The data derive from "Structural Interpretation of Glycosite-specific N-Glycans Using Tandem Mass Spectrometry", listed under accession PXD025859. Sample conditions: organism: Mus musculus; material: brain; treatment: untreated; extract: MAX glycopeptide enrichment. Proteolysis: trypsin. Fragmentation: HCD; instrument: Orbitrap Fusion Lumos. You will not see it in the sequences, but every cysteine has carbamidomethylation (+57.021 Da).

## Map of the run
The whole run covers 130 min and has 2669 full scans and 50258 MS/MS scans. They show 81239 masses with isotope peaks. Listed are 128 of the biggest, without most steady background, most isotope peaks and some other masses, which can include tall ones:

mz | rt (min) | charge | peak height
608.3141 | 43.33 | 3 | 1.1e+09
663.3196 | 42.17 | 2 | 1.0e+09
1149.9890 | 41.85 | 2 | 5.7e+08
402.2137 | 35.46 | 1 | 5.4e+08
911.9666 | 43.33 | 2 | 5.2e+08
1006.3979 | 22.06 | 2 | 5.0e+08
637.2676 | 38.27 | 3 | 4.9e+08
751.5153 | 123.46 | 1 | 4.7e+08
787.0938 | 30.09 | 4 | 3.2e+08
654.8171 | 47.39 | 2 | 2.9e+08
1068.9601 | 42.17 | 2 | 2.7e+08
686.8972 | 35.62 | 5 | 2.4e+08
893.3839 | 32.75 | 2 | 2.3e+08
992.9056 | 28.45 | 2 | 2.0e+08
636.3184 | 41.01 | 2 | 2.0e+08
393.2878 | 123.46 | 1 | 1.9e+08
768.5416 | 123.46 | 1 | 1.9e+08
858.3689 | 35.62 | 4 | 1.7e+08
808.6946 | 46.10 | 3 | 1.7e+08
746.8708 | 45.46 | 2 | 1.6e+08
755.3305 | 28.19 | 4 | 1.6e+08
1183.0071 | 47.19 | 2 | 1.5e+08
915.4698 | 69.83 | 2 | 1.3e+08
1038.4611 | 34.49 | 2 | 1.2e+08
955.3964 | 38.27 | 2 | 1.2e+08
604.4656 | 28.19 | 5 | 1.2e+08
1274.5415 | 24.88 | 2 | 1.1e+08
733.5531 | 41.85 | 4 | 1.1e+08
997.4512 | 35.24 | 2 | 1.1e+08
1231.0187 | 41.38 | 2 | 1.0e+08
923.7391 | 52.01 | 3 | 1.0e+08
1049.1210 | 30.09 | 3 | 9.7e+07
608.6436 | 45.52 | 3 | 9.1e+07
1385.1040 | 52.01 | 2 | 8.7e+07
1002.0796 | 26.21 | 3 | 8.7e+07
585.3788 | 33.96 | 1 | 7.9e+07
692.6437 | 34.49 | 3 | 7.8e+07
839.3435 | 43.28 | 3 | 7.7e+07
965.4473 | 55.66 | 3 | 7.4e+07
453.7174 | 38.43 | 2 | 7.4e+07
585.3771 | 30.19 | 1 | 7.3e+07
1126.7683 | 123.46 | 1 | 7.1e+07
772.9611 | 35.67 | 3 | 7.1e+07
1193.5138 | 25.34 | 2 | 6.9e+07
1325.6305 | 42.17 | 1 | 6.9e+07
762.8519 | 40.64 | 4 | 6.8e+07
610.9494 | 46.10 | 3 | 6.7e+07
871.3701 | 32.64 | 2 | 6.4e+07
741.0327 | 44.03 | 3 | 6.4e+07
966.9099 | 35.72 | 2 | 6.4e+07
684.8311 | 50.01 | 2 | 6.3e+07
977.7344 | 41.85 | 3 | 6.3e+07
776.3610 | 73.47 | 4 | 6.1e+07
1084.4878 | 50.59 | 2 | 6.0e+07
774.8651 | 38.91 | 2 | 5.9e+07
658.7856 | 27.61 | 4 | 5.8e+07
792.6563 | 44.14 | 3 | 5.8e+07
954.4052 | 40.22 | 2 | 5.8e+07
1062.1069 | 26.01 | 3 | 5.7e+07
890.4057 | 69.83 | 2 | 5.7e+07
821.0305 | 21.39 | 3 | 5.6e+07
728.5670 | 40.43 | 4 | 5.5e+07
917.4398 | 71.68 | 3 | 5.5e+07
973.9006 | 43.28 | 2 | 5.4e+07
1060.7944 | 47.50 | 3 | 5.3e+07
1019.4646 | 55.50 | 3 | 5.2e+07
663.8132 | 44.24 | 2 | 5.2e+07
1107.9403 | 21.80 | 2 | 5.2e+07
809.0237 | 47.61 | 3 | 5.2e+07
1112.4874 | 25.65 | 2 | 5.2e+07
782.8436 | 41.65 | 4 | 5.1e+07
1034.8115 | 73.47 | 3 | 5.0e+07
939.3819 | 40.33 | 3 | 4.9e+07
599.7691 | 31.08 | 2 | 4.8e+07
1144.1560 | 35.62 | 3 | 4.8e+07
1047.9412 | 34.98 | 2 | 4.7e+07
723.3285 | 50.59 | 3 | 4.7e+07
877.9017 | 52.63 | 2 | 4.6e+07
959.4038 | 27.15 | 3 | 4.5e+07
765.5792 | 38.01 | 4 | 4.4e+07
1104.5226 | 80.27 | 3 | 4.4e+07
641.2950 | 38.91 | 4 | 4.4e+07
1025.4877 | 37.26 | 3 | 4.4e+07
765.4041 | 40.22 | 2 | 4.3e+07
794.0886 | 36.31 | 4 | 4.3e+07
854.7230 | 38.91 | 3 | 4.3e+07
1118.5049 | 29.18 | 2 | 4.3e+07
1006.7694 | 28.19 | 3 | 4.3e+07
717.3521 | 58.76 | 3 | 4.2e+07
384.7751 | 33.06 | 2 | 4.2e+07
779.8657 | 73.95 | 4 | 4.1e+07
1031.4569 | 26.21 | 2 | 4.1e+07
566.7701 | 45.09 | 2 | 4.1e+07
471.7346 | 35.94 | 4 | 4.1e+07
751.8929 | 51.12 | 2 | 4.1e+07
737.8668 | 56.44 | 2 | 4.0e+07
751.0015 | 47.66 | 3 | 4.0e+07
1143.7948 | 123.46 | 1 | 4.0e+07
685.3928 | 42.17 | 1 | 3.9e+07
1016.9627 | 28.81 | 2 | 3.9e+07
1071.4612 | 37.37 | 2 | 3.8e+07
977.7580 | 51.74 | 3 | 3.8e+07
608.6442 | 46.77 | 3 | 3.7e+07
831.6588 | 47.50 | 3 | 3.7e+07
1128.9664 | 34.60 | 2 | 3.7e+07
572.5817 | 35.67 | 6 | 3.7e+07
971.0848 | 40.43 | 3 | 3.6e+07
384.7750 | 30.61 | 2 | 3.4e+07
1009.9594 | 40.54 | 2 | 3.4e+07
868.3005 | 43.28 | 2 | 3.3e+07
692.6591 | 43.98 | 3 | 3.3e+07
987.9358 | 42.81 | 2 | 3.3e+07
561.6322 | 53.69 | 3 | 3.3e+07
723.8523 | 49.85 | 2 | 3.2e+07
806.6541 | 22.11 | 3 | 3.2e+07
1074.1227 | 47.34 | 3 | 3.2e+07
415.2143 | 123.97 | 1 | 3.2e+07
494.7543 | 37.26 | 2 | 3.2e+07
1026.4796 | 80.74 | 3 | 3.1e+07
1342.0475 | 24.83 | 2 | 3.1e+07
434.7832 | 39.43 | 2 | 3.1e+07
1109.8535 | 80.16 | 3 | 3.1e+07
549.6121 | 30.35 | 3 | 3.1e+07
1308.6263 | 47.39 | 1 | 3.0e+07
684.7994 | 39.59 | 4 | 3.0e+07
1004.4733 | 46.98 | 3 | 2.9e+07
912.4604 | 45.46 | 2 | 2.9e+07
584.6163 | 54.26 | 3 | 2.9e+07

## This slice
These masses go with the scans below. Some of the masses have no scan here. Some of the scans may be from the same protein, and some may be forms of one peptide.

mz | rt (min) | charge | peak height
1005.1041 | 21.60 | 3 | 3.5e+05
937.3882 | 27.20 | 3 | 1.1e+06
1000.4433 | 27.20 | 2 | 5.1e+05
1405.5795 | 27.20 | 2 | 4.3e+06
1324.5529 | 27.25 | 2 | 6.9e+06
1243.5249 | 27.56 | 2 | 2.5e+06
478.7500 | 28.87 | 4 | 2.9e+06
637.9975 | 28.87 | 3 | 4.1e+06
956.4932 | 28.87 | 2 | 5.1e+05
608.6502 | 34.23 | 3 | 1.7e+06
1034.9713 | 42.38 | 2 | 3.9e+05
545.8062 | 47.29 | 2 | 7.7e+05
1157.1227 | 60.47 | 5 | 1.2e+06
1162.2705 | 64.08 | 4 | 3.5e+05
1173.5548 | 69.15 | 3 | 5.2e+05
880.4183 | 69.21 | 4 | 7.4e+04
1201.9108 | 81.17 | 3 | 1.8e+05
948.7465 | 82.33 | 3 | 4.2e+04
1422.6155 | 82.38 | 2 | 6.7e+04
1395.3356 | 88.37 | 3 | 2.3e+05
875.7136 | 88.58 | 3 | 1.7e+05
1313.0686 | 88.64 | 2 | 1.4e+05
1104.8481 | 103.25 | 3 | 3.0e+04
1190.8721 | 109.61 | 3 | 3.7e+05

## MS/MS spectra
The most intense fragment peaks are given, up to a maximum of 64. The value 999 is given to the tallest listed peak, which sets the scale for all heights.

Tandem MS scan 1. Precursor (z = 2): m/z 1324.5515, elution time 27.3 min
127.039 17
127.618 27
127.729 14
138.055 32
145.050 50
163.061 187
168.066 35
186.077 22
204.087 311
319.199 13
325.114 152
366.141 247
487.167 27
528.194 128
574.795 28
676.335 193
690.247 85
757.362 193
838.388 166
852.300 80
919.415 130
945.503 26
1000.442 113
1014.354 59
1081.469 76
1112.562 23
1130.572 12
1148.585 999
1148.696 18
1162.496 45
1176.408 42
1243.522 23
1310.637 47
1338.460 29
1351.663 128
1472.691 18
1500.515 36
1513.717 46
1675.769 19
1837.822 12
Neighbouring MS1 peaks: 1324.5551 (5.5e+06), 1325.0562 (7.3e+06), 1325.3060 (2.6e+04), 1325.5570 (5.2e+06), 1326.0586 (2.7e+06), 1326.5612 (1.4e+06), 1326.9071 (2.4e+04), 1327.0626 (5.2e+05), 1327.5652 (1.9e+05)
Annotated peaks: none
Ranking: unknown

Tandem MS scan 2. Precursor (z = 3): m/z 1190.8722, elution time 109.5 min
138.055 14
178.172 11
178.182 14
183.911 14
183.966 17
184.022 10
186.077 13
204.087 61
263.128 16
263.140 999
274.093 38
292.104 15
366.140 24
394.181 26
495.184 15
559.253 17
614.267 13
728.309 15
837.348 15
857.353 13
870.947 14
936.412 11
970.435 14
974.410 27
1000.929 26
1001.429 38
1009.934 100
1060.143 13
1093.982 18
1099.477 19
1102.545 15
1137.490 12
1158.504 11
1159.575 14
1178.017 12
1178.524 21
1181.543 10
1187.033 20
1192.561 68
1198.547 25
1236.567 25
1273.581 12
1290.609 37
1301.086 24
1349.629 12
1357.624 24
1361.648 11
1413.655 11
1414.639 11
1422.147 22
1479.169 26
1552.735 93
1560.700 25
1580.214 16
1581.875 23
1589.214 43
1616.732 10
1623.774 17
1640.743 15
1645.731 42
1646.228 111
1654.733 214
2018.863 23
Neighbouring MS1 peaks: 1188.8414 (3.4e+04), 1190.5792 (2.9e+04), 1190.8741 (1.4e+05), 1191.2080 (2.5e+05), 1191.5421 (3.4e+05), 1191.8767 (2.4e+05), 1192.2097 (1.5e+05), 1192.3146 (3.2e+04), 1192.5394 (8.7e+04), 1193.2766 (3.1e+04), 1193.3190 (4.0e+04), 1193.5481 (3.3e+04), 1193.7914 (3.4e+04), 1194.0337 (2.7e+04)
Annotated peaks: 263.14: y2+ +PF; 394.18: y3+ +M; 614.27: y5+ +YG; 728.31: y6+ +N; 857.35: y7+ +E; 970.44: y8+ +L; 1099.48: y9+ +E; 1198.55: y10+ +V; 1552.74: y14+; 1623.77: y15+ +A; 559.25: b5+; 1158.50: b11+; 974.41: b17++; 2018.86: b18+ +A; 1009.93: b18++; 1093.98: b20++ +PA; 1137.49: b21++ +S; 1187.03: b22++ +V; 1236.57: b23++ +V; 1301.09: b24++ +E; 1357.62: b25++ +L; 1422.15: b26++ +E; 1479.17: b27++ +N; 1560.70: b28++ +Y; 1589.21: b29++ +G; 1654.73: b30++ +M; 837.35: b15-NH3++; 1000.93: b18-H2O++; 1001.43: b18-NH3++; 1178.02: b22-H2O++; 1178.52: b22-NH3++; 1580.21: b29-H2O++; 1645.73: b30-H2O++; 1646.23: b30-NH3++
Ranking: {"GSDWLGDQDAIHYMTEQAPASVVELENYGMPF": "fairly confident"}

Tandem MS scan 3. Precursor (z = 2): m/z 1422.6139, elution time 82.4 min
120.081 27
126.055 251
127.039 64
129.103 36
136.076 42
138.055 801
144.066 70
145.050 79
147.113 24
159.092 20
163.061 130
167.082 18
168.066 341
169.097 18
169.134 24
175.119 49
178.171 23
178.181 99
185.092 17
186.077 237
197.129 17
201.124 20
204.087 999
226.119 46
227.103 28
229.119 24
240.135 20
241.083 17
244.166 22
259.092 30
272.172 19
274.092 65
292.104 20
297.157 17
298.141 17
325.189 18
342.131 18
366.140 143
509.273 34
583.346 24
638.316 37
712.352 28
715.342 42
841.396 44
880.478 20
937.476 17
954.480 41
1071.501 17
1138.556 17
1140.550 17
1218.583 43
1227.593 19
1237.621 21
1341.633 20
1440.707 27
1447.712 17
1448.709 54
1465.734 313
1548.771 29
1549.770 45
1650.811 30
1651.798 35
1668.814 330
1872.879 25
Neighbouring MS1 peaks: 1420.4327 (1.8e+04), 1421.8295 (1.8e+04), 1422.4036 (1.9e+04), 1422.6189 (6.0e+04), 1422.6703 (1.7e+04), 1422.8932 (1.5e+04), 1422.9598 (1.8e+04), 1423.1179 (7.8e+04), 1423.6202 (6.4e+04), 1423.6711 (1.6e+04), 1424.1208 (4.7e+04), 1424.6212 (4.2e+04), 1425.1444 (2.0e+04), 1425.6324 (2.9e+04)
Annotated peaks: 147.11: y1+ +K; 509.27: y4+ +NFT; 638.32: y5+ +E; 937.48: y7+ +WI; 1138.56: y9+ +NS; 1237.62: y10+ +V; 229.12: b2+ +ID; 715.34: b6+; 1218.58: b10+; 129.10: y1-H2O+; 201.12: a2+; 138.06: HexNAc fragment oxonium; 144.07: HexNAc fragment oxonium; 168.07: HexNAc-2H2O oxonium; 186.08: HexNAc-H2O oxonium; 204.09: HexNAc oxonium; 366.14: HexHexNAc oxonium; 1465.73: Y0+; 1668.81: Y1+; 120.08: F immonium; 159.09: W immonium
Ranking: {"IDVNSWIENFTK with an N-glycan of about 1378 Da, composition not settled": "fairly confident"}

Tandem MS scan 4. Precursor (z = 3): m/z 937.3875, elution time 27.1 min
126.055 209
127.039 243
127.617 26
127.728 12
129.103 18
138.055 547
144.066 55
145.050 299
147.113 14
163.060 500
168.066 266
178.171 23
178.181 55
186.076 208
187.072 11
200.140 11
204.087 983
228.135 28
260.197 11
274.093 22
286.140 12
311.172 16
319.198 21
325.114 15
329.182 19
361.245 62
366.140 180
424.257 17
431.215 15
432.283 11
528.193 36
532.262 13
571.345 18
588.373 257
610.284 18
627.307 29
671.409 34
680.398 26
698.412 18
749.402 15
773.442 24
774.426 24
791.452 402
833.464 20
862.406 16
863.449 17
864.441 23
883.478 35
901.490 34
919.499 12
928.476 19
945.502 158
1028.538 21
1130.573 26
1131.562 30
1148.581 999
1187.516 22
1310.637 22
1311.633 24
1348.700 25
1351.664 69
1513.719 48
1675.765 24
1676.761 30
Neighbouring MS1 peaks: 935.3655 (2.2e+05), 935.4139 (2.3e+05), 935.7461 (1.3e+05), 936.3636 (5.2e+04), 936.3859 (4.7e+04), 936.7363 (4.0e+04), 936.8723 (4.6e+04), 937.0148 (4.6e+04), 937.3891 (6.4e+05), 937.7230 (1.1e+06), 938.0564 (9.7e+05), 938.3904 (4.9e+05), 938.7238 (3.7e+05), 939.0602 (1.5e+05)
Annotated peaks: 147.11: y1+ +K; 319.20: y3+ +TA; 432.28: y4+ +I; 187.07: b2+ +DA; 286.14: b3+ +V; 627.31: b6+ +NNI; 129.10: y1-H2O+; 200.14: y2-H2O+; 610.28: b6-NH3+; 138.06: HexNAc fragment oxonium; 144.07: HexNAc fragment oxonium; 168.07: HexNAc-2H2O oxonium; 186.08: HexNAc-H2O oxonium; 204.09: HexNAc oxonium; 366.14: HexHexNAc oxonium; 528.19: Hex2HexNAc oxonium; 945.50: Y0+; 1148.58: Y1+; 1351.66: Y2+; 1513.72: Y3+; 1675.77: Y4+; 228.14: internal NI; 311.17: internal NIT-H2O; 329.18: internal NIT; 1676.76: Y4+ isotope
Ranking: {"DAVNN[+1864.6342]ITAK": "fairly confident"}

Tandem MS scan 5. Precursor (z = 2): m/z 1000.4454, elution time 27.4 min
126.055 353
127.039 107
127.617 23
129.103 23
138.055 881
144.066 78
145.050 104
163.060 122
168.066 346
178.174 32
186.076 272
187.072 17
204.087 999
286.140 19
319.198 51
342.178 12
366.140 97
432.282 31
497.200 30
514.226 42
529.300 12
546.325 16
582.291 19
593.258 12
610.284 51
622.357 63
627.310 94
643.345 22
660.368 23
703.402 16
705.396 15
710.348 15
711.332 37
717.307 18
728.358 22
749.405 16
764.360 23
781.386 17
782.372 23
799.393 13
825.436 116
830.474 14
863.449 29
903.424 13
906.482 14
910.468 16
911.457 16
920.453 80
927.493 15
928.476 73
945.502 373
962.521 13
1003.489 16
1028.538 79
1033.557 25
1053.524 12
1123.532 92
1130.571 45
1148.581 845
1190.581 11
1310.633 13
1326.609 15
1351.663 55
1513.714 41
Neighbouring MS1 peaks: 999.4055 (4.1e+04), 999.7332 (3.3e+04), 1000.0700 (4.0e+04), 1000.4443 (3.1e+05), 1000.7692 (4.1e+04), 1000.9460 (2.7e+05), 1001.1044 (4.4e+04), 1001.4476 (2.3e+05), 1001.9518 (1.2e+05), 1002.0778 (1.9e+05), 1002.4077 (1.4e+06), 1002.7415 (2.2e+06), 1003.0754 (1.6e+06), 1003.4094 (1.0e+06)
Annotated peaks: 319.20: y3+ +TAK; 432.28: y4+ +I; 546.33: y5+ +N; 660.37: y6+ +N; 830.47: y8+ +AV; 187.07: b2+ +DA; 286.14: b3+ +V; 514.23: b5+ +NN; 627.31: b6+ +I; 728.36: b7+ +T; 799.39: b8+ +A; 129.10: y1-H2O+; 529.30: y5-NH3+; 643.35: y6-NH3+; 497.20: b5-NH3+; 610.28: b6-NH3+; 710.35: b7-H2O+; 711.33: b7-NH3+; 781.39: b8-H2O+; 782.37: b8-NH3+; 138.06: HexNAc fragment oxonium; 144.07: HexNAc fragment oxonium; 168.07: HexNAc-2H2O oxonium; 186.08: HexNAc-H2O oxonium; 204.09: HexNAc oxonium; 366.14: HexHexNAc oxonium; 945.50: Y0+; 1148.58: Y1+; 1351.66: Y2+; 1513.71: Y3+; 342.18: internal NNI
Ranking: {"DAVNN[+1054.3700]ITAK": "fairly confident"}

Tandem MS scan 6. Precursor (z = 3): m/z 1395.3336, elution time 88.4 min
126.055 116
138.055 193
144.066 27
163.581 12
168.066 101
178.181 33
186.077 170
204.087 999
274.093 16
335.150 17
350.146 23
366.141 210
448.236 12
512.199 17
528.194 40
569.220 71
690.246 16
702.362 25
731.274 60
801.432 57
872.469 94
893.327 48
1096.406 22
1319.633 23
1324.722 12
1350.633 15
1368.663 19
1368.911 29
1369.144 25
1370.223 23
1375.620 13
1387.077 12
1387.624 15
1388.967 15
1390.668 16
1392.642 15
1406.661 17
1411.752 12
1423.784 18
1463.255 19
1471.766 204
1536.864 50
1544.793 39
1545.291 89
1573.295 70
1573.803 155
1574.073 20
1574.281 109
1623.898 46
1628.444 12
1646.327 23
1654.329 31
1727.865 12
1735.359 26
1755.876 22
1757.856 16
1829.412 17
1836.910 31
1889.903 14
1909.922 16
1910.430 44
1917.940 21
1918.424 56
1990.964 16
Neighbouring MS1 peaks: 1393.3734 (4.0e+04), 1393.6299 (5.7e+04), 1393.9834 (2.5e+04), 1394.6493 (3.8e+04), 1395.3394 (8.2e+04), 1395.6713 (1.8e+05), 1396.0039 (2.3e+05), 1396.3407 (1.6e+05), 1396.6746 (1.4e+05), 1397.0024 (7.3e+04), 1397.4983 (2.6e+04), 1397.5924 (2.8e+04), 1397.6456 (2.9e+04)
Annotated peaks: 335.15: y2+ +CR; 448.24: y3+ +I; 702.36: b6+; 801.43: b7+ +V; 872.47: b8+ +A; 1324.72: b12+; 1423.78: b13+ +V; 1536.86: b14+ +L; 1623.90: b15+ +S; 138.06: HexNAc fragment oxonium; 144.07: HexNAc fragment oxonium; 168.07: HexNAc-2H2O oxonium; 186.08: HexNAc-H2O oxonium; 204.09: HexNAc oxonium; 366.14: HexHexNAc oxonium; 512.20: HexHexNAcFuc oxonium; 528.19: Hex2HexNAc oxonium; 1370.22: Y0++; 1471.77: Y1++; 1544.79: Y1+Fuc++; 1573.30: Y2++; 1646.33: Y2+Fuc++; 1654.33: Y3++; 1735.36: Y4++; 1545.29: Y1+Fuc++ isotope; 1573.80: Y2++ isotope
Ranking: {"AAPYWIVAPQNLVLSPGEN[+1444.5339]GTLICR": "fairly confident"}

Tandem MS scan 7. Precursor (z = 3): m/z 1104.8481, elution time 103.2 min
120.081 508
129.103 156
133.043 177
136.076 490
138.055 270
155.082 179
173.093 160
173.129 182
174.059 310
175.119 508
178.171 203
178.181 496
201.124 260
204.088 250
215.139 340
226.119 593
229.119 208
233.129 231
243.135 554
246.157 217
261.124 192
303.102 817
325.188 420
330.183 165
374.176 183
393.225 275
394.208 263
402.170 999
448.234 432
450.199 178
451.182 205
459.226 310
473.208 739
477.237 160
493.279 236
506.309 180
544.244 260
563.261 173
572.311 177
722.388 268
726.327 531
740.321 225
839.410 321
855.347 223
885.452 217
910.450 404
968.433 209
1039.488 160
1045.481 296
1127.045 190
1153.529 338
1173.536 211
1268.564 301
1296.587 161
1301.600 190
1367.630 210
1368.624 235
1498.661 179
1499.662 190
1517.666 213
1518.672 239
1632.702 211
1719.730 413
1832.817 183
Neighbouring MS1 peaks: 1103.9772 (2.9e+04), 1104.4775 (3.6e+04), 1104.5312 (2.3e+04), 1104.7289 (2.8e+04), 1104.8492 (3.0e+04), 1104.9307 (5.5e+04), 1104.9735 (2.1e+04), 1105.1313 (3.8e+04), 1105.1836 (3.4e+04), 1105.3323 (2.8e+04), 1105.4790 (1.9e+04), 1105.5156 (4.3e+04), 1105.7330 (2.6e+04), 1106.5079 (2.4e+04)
Annotated peaks: 175.12: y1+ +R; 246.16: y2+ +A; 393.23: y3+ +F; 506.31: y4+ +L; 722.39: y6+ +SE; 885.45: y7+ +Y; 1045.48: y8+ +C; 1173.54: y9+ +Q; 1301.60: y10+ +Q; 1517.67: y12+ +SE; 1632.70: y13+ +D; 1719.73: y14+ +S; 1832.82: y15+ +L; 1127.05: y19++; 174.06: b1+ +[+42.0106]-M; 303.10: b2+ +E; 402.17: b3+ +V; 473.21: b4+ +A; 544.24: b5+ +A; 1499.66: y12-H2O+; 374.18: a3+; 155.08: internal GP; 173.13: internal LS-CO; 201.12: internal LS; 215.14: internal EL-CO; 226.12: internal AGP; 229.12: internal EV; 243.14: internal EL; 477.24: internal SELF; 120.08: F immonium; 133.04: C(cam) immonium; 136.08: Y immonium; 1518.67: y12+ isotope
Ranking: {"[+42.0106]-MEVAAGGGCGAGPPLLLSDSEQQCYSELFAR": "confident"}

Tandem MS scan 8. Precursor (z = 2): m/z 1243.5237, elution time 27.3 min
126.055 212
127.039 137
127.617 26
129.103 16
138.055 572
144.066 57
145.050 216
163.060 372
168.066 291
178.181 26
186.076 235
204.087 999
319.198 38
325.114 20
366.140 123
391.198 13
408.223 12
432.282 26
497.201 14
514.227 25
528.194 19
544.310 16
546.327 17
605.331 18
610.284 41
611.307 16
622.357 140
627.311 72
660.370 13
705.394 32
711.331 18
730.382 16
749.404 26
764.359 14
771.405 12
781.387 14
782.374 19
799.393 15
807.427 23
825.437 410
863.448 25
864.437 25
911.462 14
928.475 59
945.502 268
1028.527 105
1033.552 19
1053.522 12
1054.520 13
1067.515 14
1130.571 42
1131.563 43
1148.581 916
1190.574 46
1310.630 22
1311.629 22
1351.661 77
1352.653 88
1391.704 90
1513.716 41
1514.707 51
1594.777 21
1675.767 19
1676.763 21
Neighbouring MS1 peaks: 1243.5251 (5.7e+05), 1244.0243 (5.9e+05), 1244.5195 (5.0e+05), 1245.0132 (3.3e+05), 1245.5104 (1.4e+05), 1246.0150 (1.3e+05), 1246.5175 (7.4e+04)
Annotated peaks: 319.20: y3+ +TAK; 432.28: y4+ +I; 546.33: y5+ +N; 660.37: y6+ +N; 514.23: b5+; 627.31: b6+ +I; 799.39: b8+ +TA; 129.10: y1-H2O+; 497.20: b5-NH3+; 610.28: b6-NH3+; 711.33: b7-NH3+; 781.39: b8-H2O+; 782.37: b8-NH3+; 771.41: a8+; 138.06: HexNAc fragment oxonium; 144.07: HexNAc fragment oxonium; 168.07: HexNAc-2H2O oxonium; 186.08: HexNAc-H2O oxonium; 204.09: HexNAc oxonium; 366.14: HexHexNAc oxonium; 528.19: Hex2HexNAc oxonium; 945.50: Y0+; 1148.58: Y1+; 1351.66: Y2+; 1513.72: Y3+; 1675.77: Y4+; 1352.65: Y2+ isotope; 1514.71: Y3+ isotope; 1676.76: Y4+ isotope
Ranking: {"DAVNN[+1540.5285]ITAK": "fairly confident"}

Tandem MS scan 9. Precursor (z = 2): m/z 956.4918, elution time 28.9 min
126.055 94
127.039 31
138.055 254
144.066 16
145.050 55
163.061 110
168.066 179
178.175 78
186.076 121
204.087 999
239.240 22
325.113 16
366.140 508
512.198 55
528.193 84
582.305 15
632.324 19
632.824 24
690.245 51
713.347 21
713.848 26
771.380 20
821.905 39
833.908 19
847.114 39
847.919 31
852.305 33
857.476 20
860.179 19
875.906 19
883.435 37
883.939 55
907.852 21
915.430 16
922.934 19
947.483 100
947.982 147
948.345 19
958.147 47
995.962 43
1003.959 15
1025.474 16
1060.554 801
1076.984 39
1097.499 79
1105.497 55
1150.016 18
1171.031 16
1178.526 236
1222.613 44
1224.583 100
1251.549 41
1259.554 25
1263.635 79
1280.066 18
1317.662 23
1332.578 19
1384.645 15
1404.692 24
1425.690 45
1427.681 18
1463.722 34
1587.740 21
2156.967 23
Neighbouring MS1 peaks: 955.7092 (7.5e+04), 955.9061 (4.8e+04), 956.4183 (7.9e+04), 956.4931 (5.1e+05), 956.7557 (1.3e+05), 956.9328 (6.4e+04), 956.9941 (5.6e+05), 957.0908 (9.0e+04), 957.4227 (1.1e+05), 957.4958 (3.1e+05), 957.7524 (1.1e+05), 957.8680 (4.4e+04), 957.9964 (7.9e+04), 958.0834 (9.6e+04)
Annotated peaks: 1317.66: y13+; 1404.69: y14+ +S; 771.38: y15++ +H; 821.91: y16++ +T; 847.92: b17++; 883.44: b18++ +A; 947.48: prec-H2O++; 947.98: prec-NH3++; 883.94: b18++ isotope
Ranking: {"AVVTHSSGNHGQALTYAAK": "fairly confident"}

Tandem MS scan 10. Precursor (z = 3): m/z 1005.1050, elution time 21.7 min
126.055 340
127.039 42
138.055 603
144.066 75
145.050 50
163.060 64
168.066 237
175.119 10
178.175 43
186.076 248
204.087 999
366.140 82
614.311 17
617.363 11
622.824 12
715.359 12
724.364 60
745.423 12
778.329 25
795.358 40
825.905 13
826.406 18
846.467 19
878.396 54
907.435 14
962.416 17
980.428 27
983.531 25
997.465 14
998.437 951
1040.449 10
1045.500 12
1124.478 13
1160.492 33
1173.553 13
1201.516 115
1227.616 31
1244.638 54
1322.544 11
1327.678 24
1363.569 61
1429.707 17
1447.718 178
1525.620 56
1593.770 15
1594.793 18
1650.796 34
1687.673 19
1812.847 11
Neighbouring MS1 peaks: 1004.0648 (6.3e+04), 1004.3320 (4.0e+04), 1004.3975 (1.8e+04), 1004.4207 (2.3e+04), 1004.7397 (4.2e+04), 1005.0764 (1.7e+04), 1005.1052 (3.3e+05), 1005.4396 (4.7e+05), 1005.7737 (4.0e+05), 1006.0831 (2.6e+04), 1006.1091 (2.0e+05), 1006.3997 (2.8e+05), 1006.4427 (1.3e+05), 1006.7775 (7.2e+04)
Annotated peaks: 617.36: y5+; 745.42: y6+ +Q; 846.47: y7+ +T; 983.53: y8+ +H; 138.06: HexNAc fragment oxonium; 144.07: HexNAc fragment oxonium; 168.07: HexNAc-2H2O oxonium; 186.08: HexNAc-H2O oxonium; 204.09: HexNAc oxonium; 366.14: HexHexNAc oxonium; 622.82: Y0++; 724.36: Y1++; 825.91: Y2++; 1244.64: Y0+; 1447.72: Y1+; 1593.77: Y1+Fuc+; 1650.80: Y2+; 1812.85: Y3+; 826.41: Y2++ isotope
Ranking: {"FNHTQTIQQK plus an N-glycan near 1769 Da; its composition is open": "fairly confident"}

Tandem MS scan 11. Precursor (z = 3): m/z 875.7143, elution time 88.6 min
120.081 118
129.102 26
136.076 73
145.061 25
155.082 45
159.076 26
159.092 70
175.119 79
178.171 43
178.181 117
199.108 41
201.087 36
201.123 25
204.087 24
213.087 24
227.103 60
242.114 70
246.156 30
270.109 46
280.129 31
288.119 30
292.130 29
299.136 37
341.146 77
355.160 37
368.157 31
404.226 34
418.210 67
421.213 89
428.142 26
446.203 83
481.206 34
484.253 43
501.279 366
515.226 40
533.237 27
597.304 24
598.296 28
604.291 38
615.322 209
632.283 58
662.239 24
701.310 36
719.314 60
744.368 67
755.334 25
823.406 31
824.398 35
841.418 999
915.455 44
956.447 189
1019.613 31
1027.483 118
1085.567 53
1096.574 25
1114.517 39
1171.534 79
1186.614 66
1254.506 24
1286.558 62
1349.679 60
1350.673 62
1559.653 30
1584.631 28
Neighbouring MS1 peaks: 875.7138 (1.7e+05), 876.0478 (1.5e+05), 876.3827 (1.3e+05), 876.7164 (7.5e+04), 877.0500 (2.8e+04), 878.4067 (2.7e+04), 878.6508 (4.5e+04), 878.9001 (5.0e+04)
Annotated peaks: 175.12: y1+ +R; 246.16: y2+ +A; 404.23: y4+ +GT; 501.28: y5+ +P; 615.32: y6+ +N; 744.37: y7+ +E; 841.42: y8+ +P; 421.21: y8++; 956.45: y9+ +D; 1027.48: y10+ +A; 1114.52: y11+ +S; 1171.53: y12+ +G; 1286.56: y13+ +D; 1559.65: y16+ +GSE; 201.09: b2+ +[+42.0106]-AS; 355.16: b4+ +PG; 484.25: y5-NH3+; 598.30: y6-NH3+; 823.41: y8-H2O+; 824.40: y8-NH3+; 280.13: b3-H2O+; 481.21: b6-H2O+; 145.06: internal GS; 155.08: internal PG; 159.08: internal SA; 199.11: internal PE-CO; 213.09: internal DP; 227.10: internal PE; 242.11: internal SPG; 292.13: internal SGF; 299.14: internal PGSG; 341.15: internal PEN; 446.20: internal PGSGF; 632.28: internal PGSGFW; 120.08: F immonium; 159.09: W immonium
Ranking: {"[+42.0106]-ASPGSGFWSFGSEDGSADPENPGTAR": "confident"}

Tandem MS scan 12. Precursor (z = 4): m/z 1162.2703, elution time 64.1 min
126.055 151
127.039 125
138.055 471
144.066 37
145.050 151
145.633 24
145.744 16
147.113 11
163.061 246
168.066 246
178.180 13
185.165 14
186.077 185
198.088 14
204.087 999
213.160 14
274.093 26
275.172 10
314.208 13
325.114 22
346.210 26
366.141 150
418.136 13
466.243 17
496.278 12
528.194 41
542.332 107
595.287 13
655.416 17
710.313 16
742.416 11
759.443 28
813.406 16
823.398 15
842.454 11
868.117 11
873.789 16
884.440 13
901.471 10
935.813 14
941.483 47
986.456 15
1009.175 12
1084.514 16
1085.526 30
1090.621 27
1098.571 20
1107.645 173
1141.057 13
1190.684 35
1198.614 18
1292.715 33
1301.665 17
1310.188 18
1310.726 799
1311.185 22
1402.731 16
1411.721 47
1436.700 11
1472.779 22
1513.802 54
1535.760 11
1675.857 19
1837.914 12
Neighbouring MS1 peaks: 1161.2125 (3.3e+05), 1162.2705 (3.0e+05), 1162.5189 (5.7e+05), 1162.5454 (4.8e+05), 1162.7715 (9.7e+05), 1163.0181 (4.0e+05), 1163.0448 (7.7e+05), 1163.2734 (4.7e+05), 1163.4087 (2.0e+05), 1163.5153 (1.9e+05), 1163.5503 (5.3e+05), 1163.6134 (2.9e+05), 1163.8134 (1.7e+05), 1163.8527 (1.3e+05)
Annotated peaks: 147.11: y1+ +K; 275.17: y2+ +Q; 346.21: y3+ +A; 542.33: y5+ +PV; 655.42: y6+ +I; 466.24: b5+; 595.29: b6+ +E; 710.31: b7+ +D; 823.40: b8+ +I; 986.46: b9+ +Y; 1085.53: b10+ +V; 1198.61: b11+ +L; 198.09: b3-H2O+; 138.06: HexNAc fragment oxonium; 144.07: HexNAc fragment oxonium; 168.07: HexNAc-2H2O oxonium; 186.08: HexNAc-H2O oxonium; 204.09: HexNAc oxonium; 366.14: HexHexNAc oxonium; 528.19: Hex2HexNAc oxonium; 873.79: Y0+++; 941.48: Y1+++; 1009.18: Y2+++; 1310.19: Y0++; 1411.72: Y1++; 185.17: internal VL-CO; 213.16: internal VL
Ranking: {"GSALHEDIYVLHDN[+2026.6870]GTLEIPVAQK": "fairly confident"}

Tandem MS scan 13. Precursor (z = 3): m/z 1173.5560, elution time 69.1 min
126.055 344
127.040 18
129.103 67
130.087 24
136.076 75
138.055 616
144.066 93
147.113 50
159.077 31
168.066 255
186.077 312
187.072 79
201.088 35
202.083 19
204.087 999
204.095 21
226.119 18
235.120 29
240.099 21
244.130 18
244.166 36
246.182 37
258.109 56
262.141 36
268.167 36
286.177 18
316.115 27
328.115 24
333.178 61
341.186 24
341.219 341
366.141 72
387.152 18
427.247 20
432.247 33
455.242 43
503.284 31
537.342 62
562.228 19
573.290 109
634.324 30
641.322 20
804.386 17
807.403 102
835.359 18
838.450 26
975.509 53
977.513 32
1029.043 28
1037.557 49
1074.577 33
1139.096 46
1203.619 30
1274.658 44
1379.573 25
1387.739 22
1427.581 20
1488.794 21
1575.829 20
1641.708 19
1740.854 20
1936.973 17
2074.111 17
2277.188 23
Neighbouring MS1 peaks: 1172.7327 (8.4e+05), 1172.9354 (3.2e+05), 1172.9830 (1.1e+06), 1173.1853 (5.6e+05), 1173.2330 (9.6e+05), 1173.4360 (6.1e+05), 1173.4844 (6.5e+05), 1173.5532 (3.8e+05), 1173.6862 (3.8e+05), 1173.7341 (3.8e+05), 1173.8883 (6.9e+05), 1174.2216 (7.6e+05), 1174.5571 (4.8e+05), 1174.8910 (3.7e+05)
Annotated peaks: 147.11: y1+ +K; 244.17: y2+ +P; 341.22: y3+ +P; 537.34: y5+ +PV; 838.45: y7+ +WD; 975.51: y8+ +H; 1074.58: y9+ +V; 1203.62: y10+ +E; 1274.66: y11+ +A; 1387.74: y12+ +L; 1488.79: y13+ +T; 1575.83: y14+ +S; 286.18: b3+ +VSV; 129.10: y1-H2O+; 130.09: y1-NH3+; 268.17: b3-H2O+; 138.06: HexNAc fragment oxonium; 144.07: HexNAc fragment oxonium; 168.07: HexNAc-2H2O oxonium; 186.08: HexNAc-H2O oxonium; 204.09: HexNAc oxonium; 366.14: HexHexNAc oxonium; 1037.56: Y0++; 1139.10: Y1++; 2074.11: Y0+; 2277.19: Y1+; 201.09: internal AE; 202.08: internal NS
Ranking: {"VSVVNSTLAEVHWDPVPPK with an N-glycan of about 1445 Da, composition not settled": "fairly confident"}

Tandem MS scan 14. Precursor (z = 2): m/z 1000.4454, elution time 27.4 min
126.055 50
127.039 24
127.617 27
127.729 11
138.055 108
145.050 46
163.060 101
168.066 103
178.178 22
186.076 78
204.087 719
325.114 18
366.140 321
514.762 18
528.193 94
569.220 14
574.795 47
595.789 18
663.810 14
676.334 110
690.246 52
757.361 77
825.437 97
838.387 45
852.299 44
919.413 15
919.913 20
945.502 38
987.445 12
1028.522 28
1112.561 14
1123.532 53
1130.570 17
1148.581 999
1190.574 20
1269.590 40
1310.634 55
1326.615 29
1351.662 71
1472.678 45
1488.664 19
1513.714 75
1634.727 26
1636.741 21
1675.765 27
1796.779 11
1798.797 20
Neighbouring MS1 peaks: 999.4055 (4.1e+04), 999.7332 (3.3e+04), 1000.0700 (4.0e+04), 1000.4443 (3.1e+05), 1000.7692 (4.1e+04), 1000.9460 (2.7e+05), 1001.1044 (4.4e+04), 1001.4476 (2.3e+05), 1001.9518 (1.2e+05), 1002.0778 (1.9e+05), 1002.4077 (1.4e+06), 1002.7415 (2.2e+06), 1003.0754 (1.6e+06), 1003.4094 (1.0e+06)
Annotated peaks: none
Ranking: no peptide assigned

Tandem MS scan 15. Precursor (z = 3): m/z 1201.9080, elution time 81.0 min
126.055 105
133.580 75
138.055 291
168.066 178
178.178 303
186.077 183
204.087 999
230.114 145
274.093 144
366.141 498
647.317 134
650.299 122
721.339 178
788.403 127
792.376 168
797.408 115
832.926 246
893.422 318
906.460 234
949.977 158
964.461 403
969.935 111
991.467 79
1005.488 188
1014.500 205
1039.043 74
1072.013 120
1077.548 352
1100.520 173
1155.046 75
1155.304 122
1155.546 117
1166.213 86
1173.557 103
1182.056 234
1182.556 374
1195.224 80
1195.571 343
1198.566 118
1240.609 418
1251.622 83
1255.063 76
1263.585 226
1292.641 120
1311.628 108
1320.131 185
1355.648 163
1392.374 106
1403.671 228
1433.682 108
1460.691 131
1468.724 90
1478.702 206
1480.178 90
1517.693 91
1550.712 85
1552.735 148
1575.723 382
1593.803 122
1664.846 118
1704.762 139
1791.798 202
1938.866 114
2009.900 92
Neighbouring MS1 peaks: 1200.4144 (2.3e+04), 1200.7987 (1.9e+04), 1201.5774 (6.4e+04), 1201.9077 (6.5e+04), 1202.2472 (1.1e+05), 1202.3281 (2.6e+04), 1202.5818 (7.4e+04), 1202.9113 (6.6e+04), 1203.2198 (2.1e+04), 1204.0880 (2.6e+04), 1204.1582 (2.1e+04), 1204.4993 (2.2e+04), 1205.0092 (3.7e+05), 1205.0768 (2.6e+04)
Annotated peaks: 650.30: y6+; 721.34: y7+ +A; 792.38: y8+ +A; 893.42: y9+ +T; 964.46: y10+ +A; 1077.55: y11+ +L; 1240.61: y12+ +Y; 1403.67: y13+ +Y; 1460.69: y14+ +G; 1575.72: y15+ +N[+0.9840]; 1704.76: y16+ +E; 1791.80: y17+ +S; 1938.87: y18+ +F; 969.94: y18++; 2009.90: y19+ +A; 1478.70: y29++; 647.32: b6+; 1292.64: b13+; 1593.80: b16+ +TSI; 797.41: b16++; 1664.85: b17+ +A; 832.93: b17++; 906.46: b18++ +F; 949.98: b19++ +S; 1014.50: b20++ +E; 1072.01: b21++ +N[+0.9840]; 1100.52: b22++ +G; 1182.06: b23++ +Y; 1263.59: b24++ +Y; 1320.13: b25++ +L; 1355.65: b26++ +A; 788.40: b16-H2O++; 1005.49: b20-H2O++; 1255.06: b24-NH3++; 1195.57: prec-H2O+++; 1182.56: b23++ isotope
Ranking: {"TNVANFPGHSGPITSIAFSEN[+0.9840]GYYLATAADDSSVK picked at isotope +1": "fairly confident"}

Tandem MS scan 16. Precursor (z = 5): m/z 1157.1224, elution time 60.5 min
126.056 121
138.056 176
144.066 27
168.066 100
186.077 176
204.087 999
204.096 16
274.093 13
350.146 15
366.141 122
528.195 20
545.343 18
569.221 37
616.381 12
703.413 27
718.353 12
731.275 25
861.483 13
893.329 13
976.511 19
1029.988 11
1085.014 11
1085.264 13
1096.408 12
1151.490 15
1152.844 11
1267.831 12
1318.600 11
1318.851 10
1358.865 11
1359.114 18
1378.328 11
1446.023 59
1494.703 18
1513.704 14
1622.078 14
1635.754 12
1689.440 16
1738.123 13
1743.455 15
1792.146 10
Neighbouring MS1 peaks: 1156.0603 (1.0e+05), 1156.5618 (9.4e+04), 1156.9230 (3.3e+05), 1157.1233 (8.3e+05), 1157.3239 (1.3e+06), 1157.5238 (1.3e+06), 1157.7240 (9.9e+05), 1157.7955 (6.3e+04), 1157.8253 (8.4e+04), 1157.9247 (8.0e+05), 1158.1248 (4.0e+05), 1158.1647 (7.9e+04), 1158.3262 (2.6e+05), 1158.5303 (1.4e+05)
Annotated peaks: none
Ranking: not identified

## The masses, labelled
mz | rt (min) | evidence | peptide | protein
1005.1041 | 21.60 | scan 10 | FNHTQTIQQK plus an N-glycan near 1769 Da; its composition is open | Nrcam (or a close relative)
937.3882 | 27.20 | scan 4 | DAVNN[+1864.6342]ITAK | Cacna2d1
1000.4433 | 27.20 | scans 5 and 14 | DAVNN[+1054.3700]ITAK | Cacna2d1
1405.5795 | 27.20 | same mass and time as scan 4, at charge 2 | DAVNN[+1864.6342]ITAK | Cacna2d1
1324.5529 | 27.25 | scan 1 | unknown | -
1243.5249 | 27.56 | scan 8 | DAVNN[+1540.5285]ITAK | Cacna2d1
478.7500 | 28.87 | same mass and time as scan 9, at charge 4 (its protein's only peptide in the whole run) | AVVTHSSGNHGQALTYAAK | Srr (rests on one peptide)
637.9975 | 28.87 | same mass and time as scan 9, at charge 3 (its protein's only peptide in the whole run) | AVVTHSSGNHGQALTYAAK | Srr (rests on one peptide)
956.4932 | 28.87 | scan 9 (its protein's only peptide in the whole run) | AVVTHSSGNHGQALTYAAK | Srr (rests on one peptide)
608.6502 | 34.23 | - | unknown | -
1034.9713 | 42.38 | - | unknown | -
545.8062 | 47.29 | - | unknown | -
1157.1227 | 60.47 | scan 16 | unknown | -
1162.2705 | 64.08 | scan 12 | GSALHEDIYVLHDN[+2026.6870]GTLEIPVAQK | Nrcam
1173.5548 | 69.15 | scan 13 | VSVVNSTLAEVHWDPVPPK plus an N-glycan near 1445 Da; its composition is open | Nrcam
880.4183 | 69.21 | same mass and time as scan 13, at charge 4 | VSVVNSTLAEVHWDPVPPK carrying about 1445 Da of N-glycan of unsettled composition | Nrcam
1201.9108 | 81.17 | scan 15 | TNVANFPGHSGPITSIAFSEN[+0.9840]GYYLATAADDSSVK picked at isotope +1 | Prpf19
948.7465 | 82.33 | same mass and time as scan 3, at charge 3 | IDVNSWIENFTK plus an N-glycan near 1378 Da; its composition is open | Cacna2d1
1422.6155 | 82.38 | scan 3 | IDVNSWIENFTK, glycosylated (about 1378 Da of glycan, composition uncertain) | Cacna2d1
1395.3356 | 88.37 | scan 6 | AAPYWIVAPQNLVLSPGEN[+1444.5339]GTLICR | Nrcam
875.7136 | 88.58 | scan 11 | [+42.0106]-ASPGSGFWSFGSEDGSADPENPGTAR | Gad2
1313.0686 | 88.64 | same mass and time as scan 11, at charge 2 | [+42.0106]-ASPGSGFWSFGSEDGSADPENPGTAR | Gad2
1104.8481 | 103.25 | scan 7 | [+42.0106]-MEVAAGGGCGAGPPLLLSDSEQQCYSELFAR | Reps2
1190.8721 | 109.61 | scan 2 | GSDWLGDQDAIHYMTEQAPASVVELENYGMPF | Sdha

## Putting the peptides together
- Scans 3, 4, 5 and 8: 2 peptides of Voltage-dependent calcium channel subunit alpha-2/delta-1 (Cacna2d1, O08532). These scans cover residues 320-328 and 816-827 of its 1103 residues.
- Scans 6, 10, 12 and 13: 4 peptides of Neuronal cell adhesion molecule (Nrcam, Q810U4). These scans cover residues 216-225, 353-377, 488-511 and 848-866 of its 1256 residues. 1 of the peptides could also come from a close relative.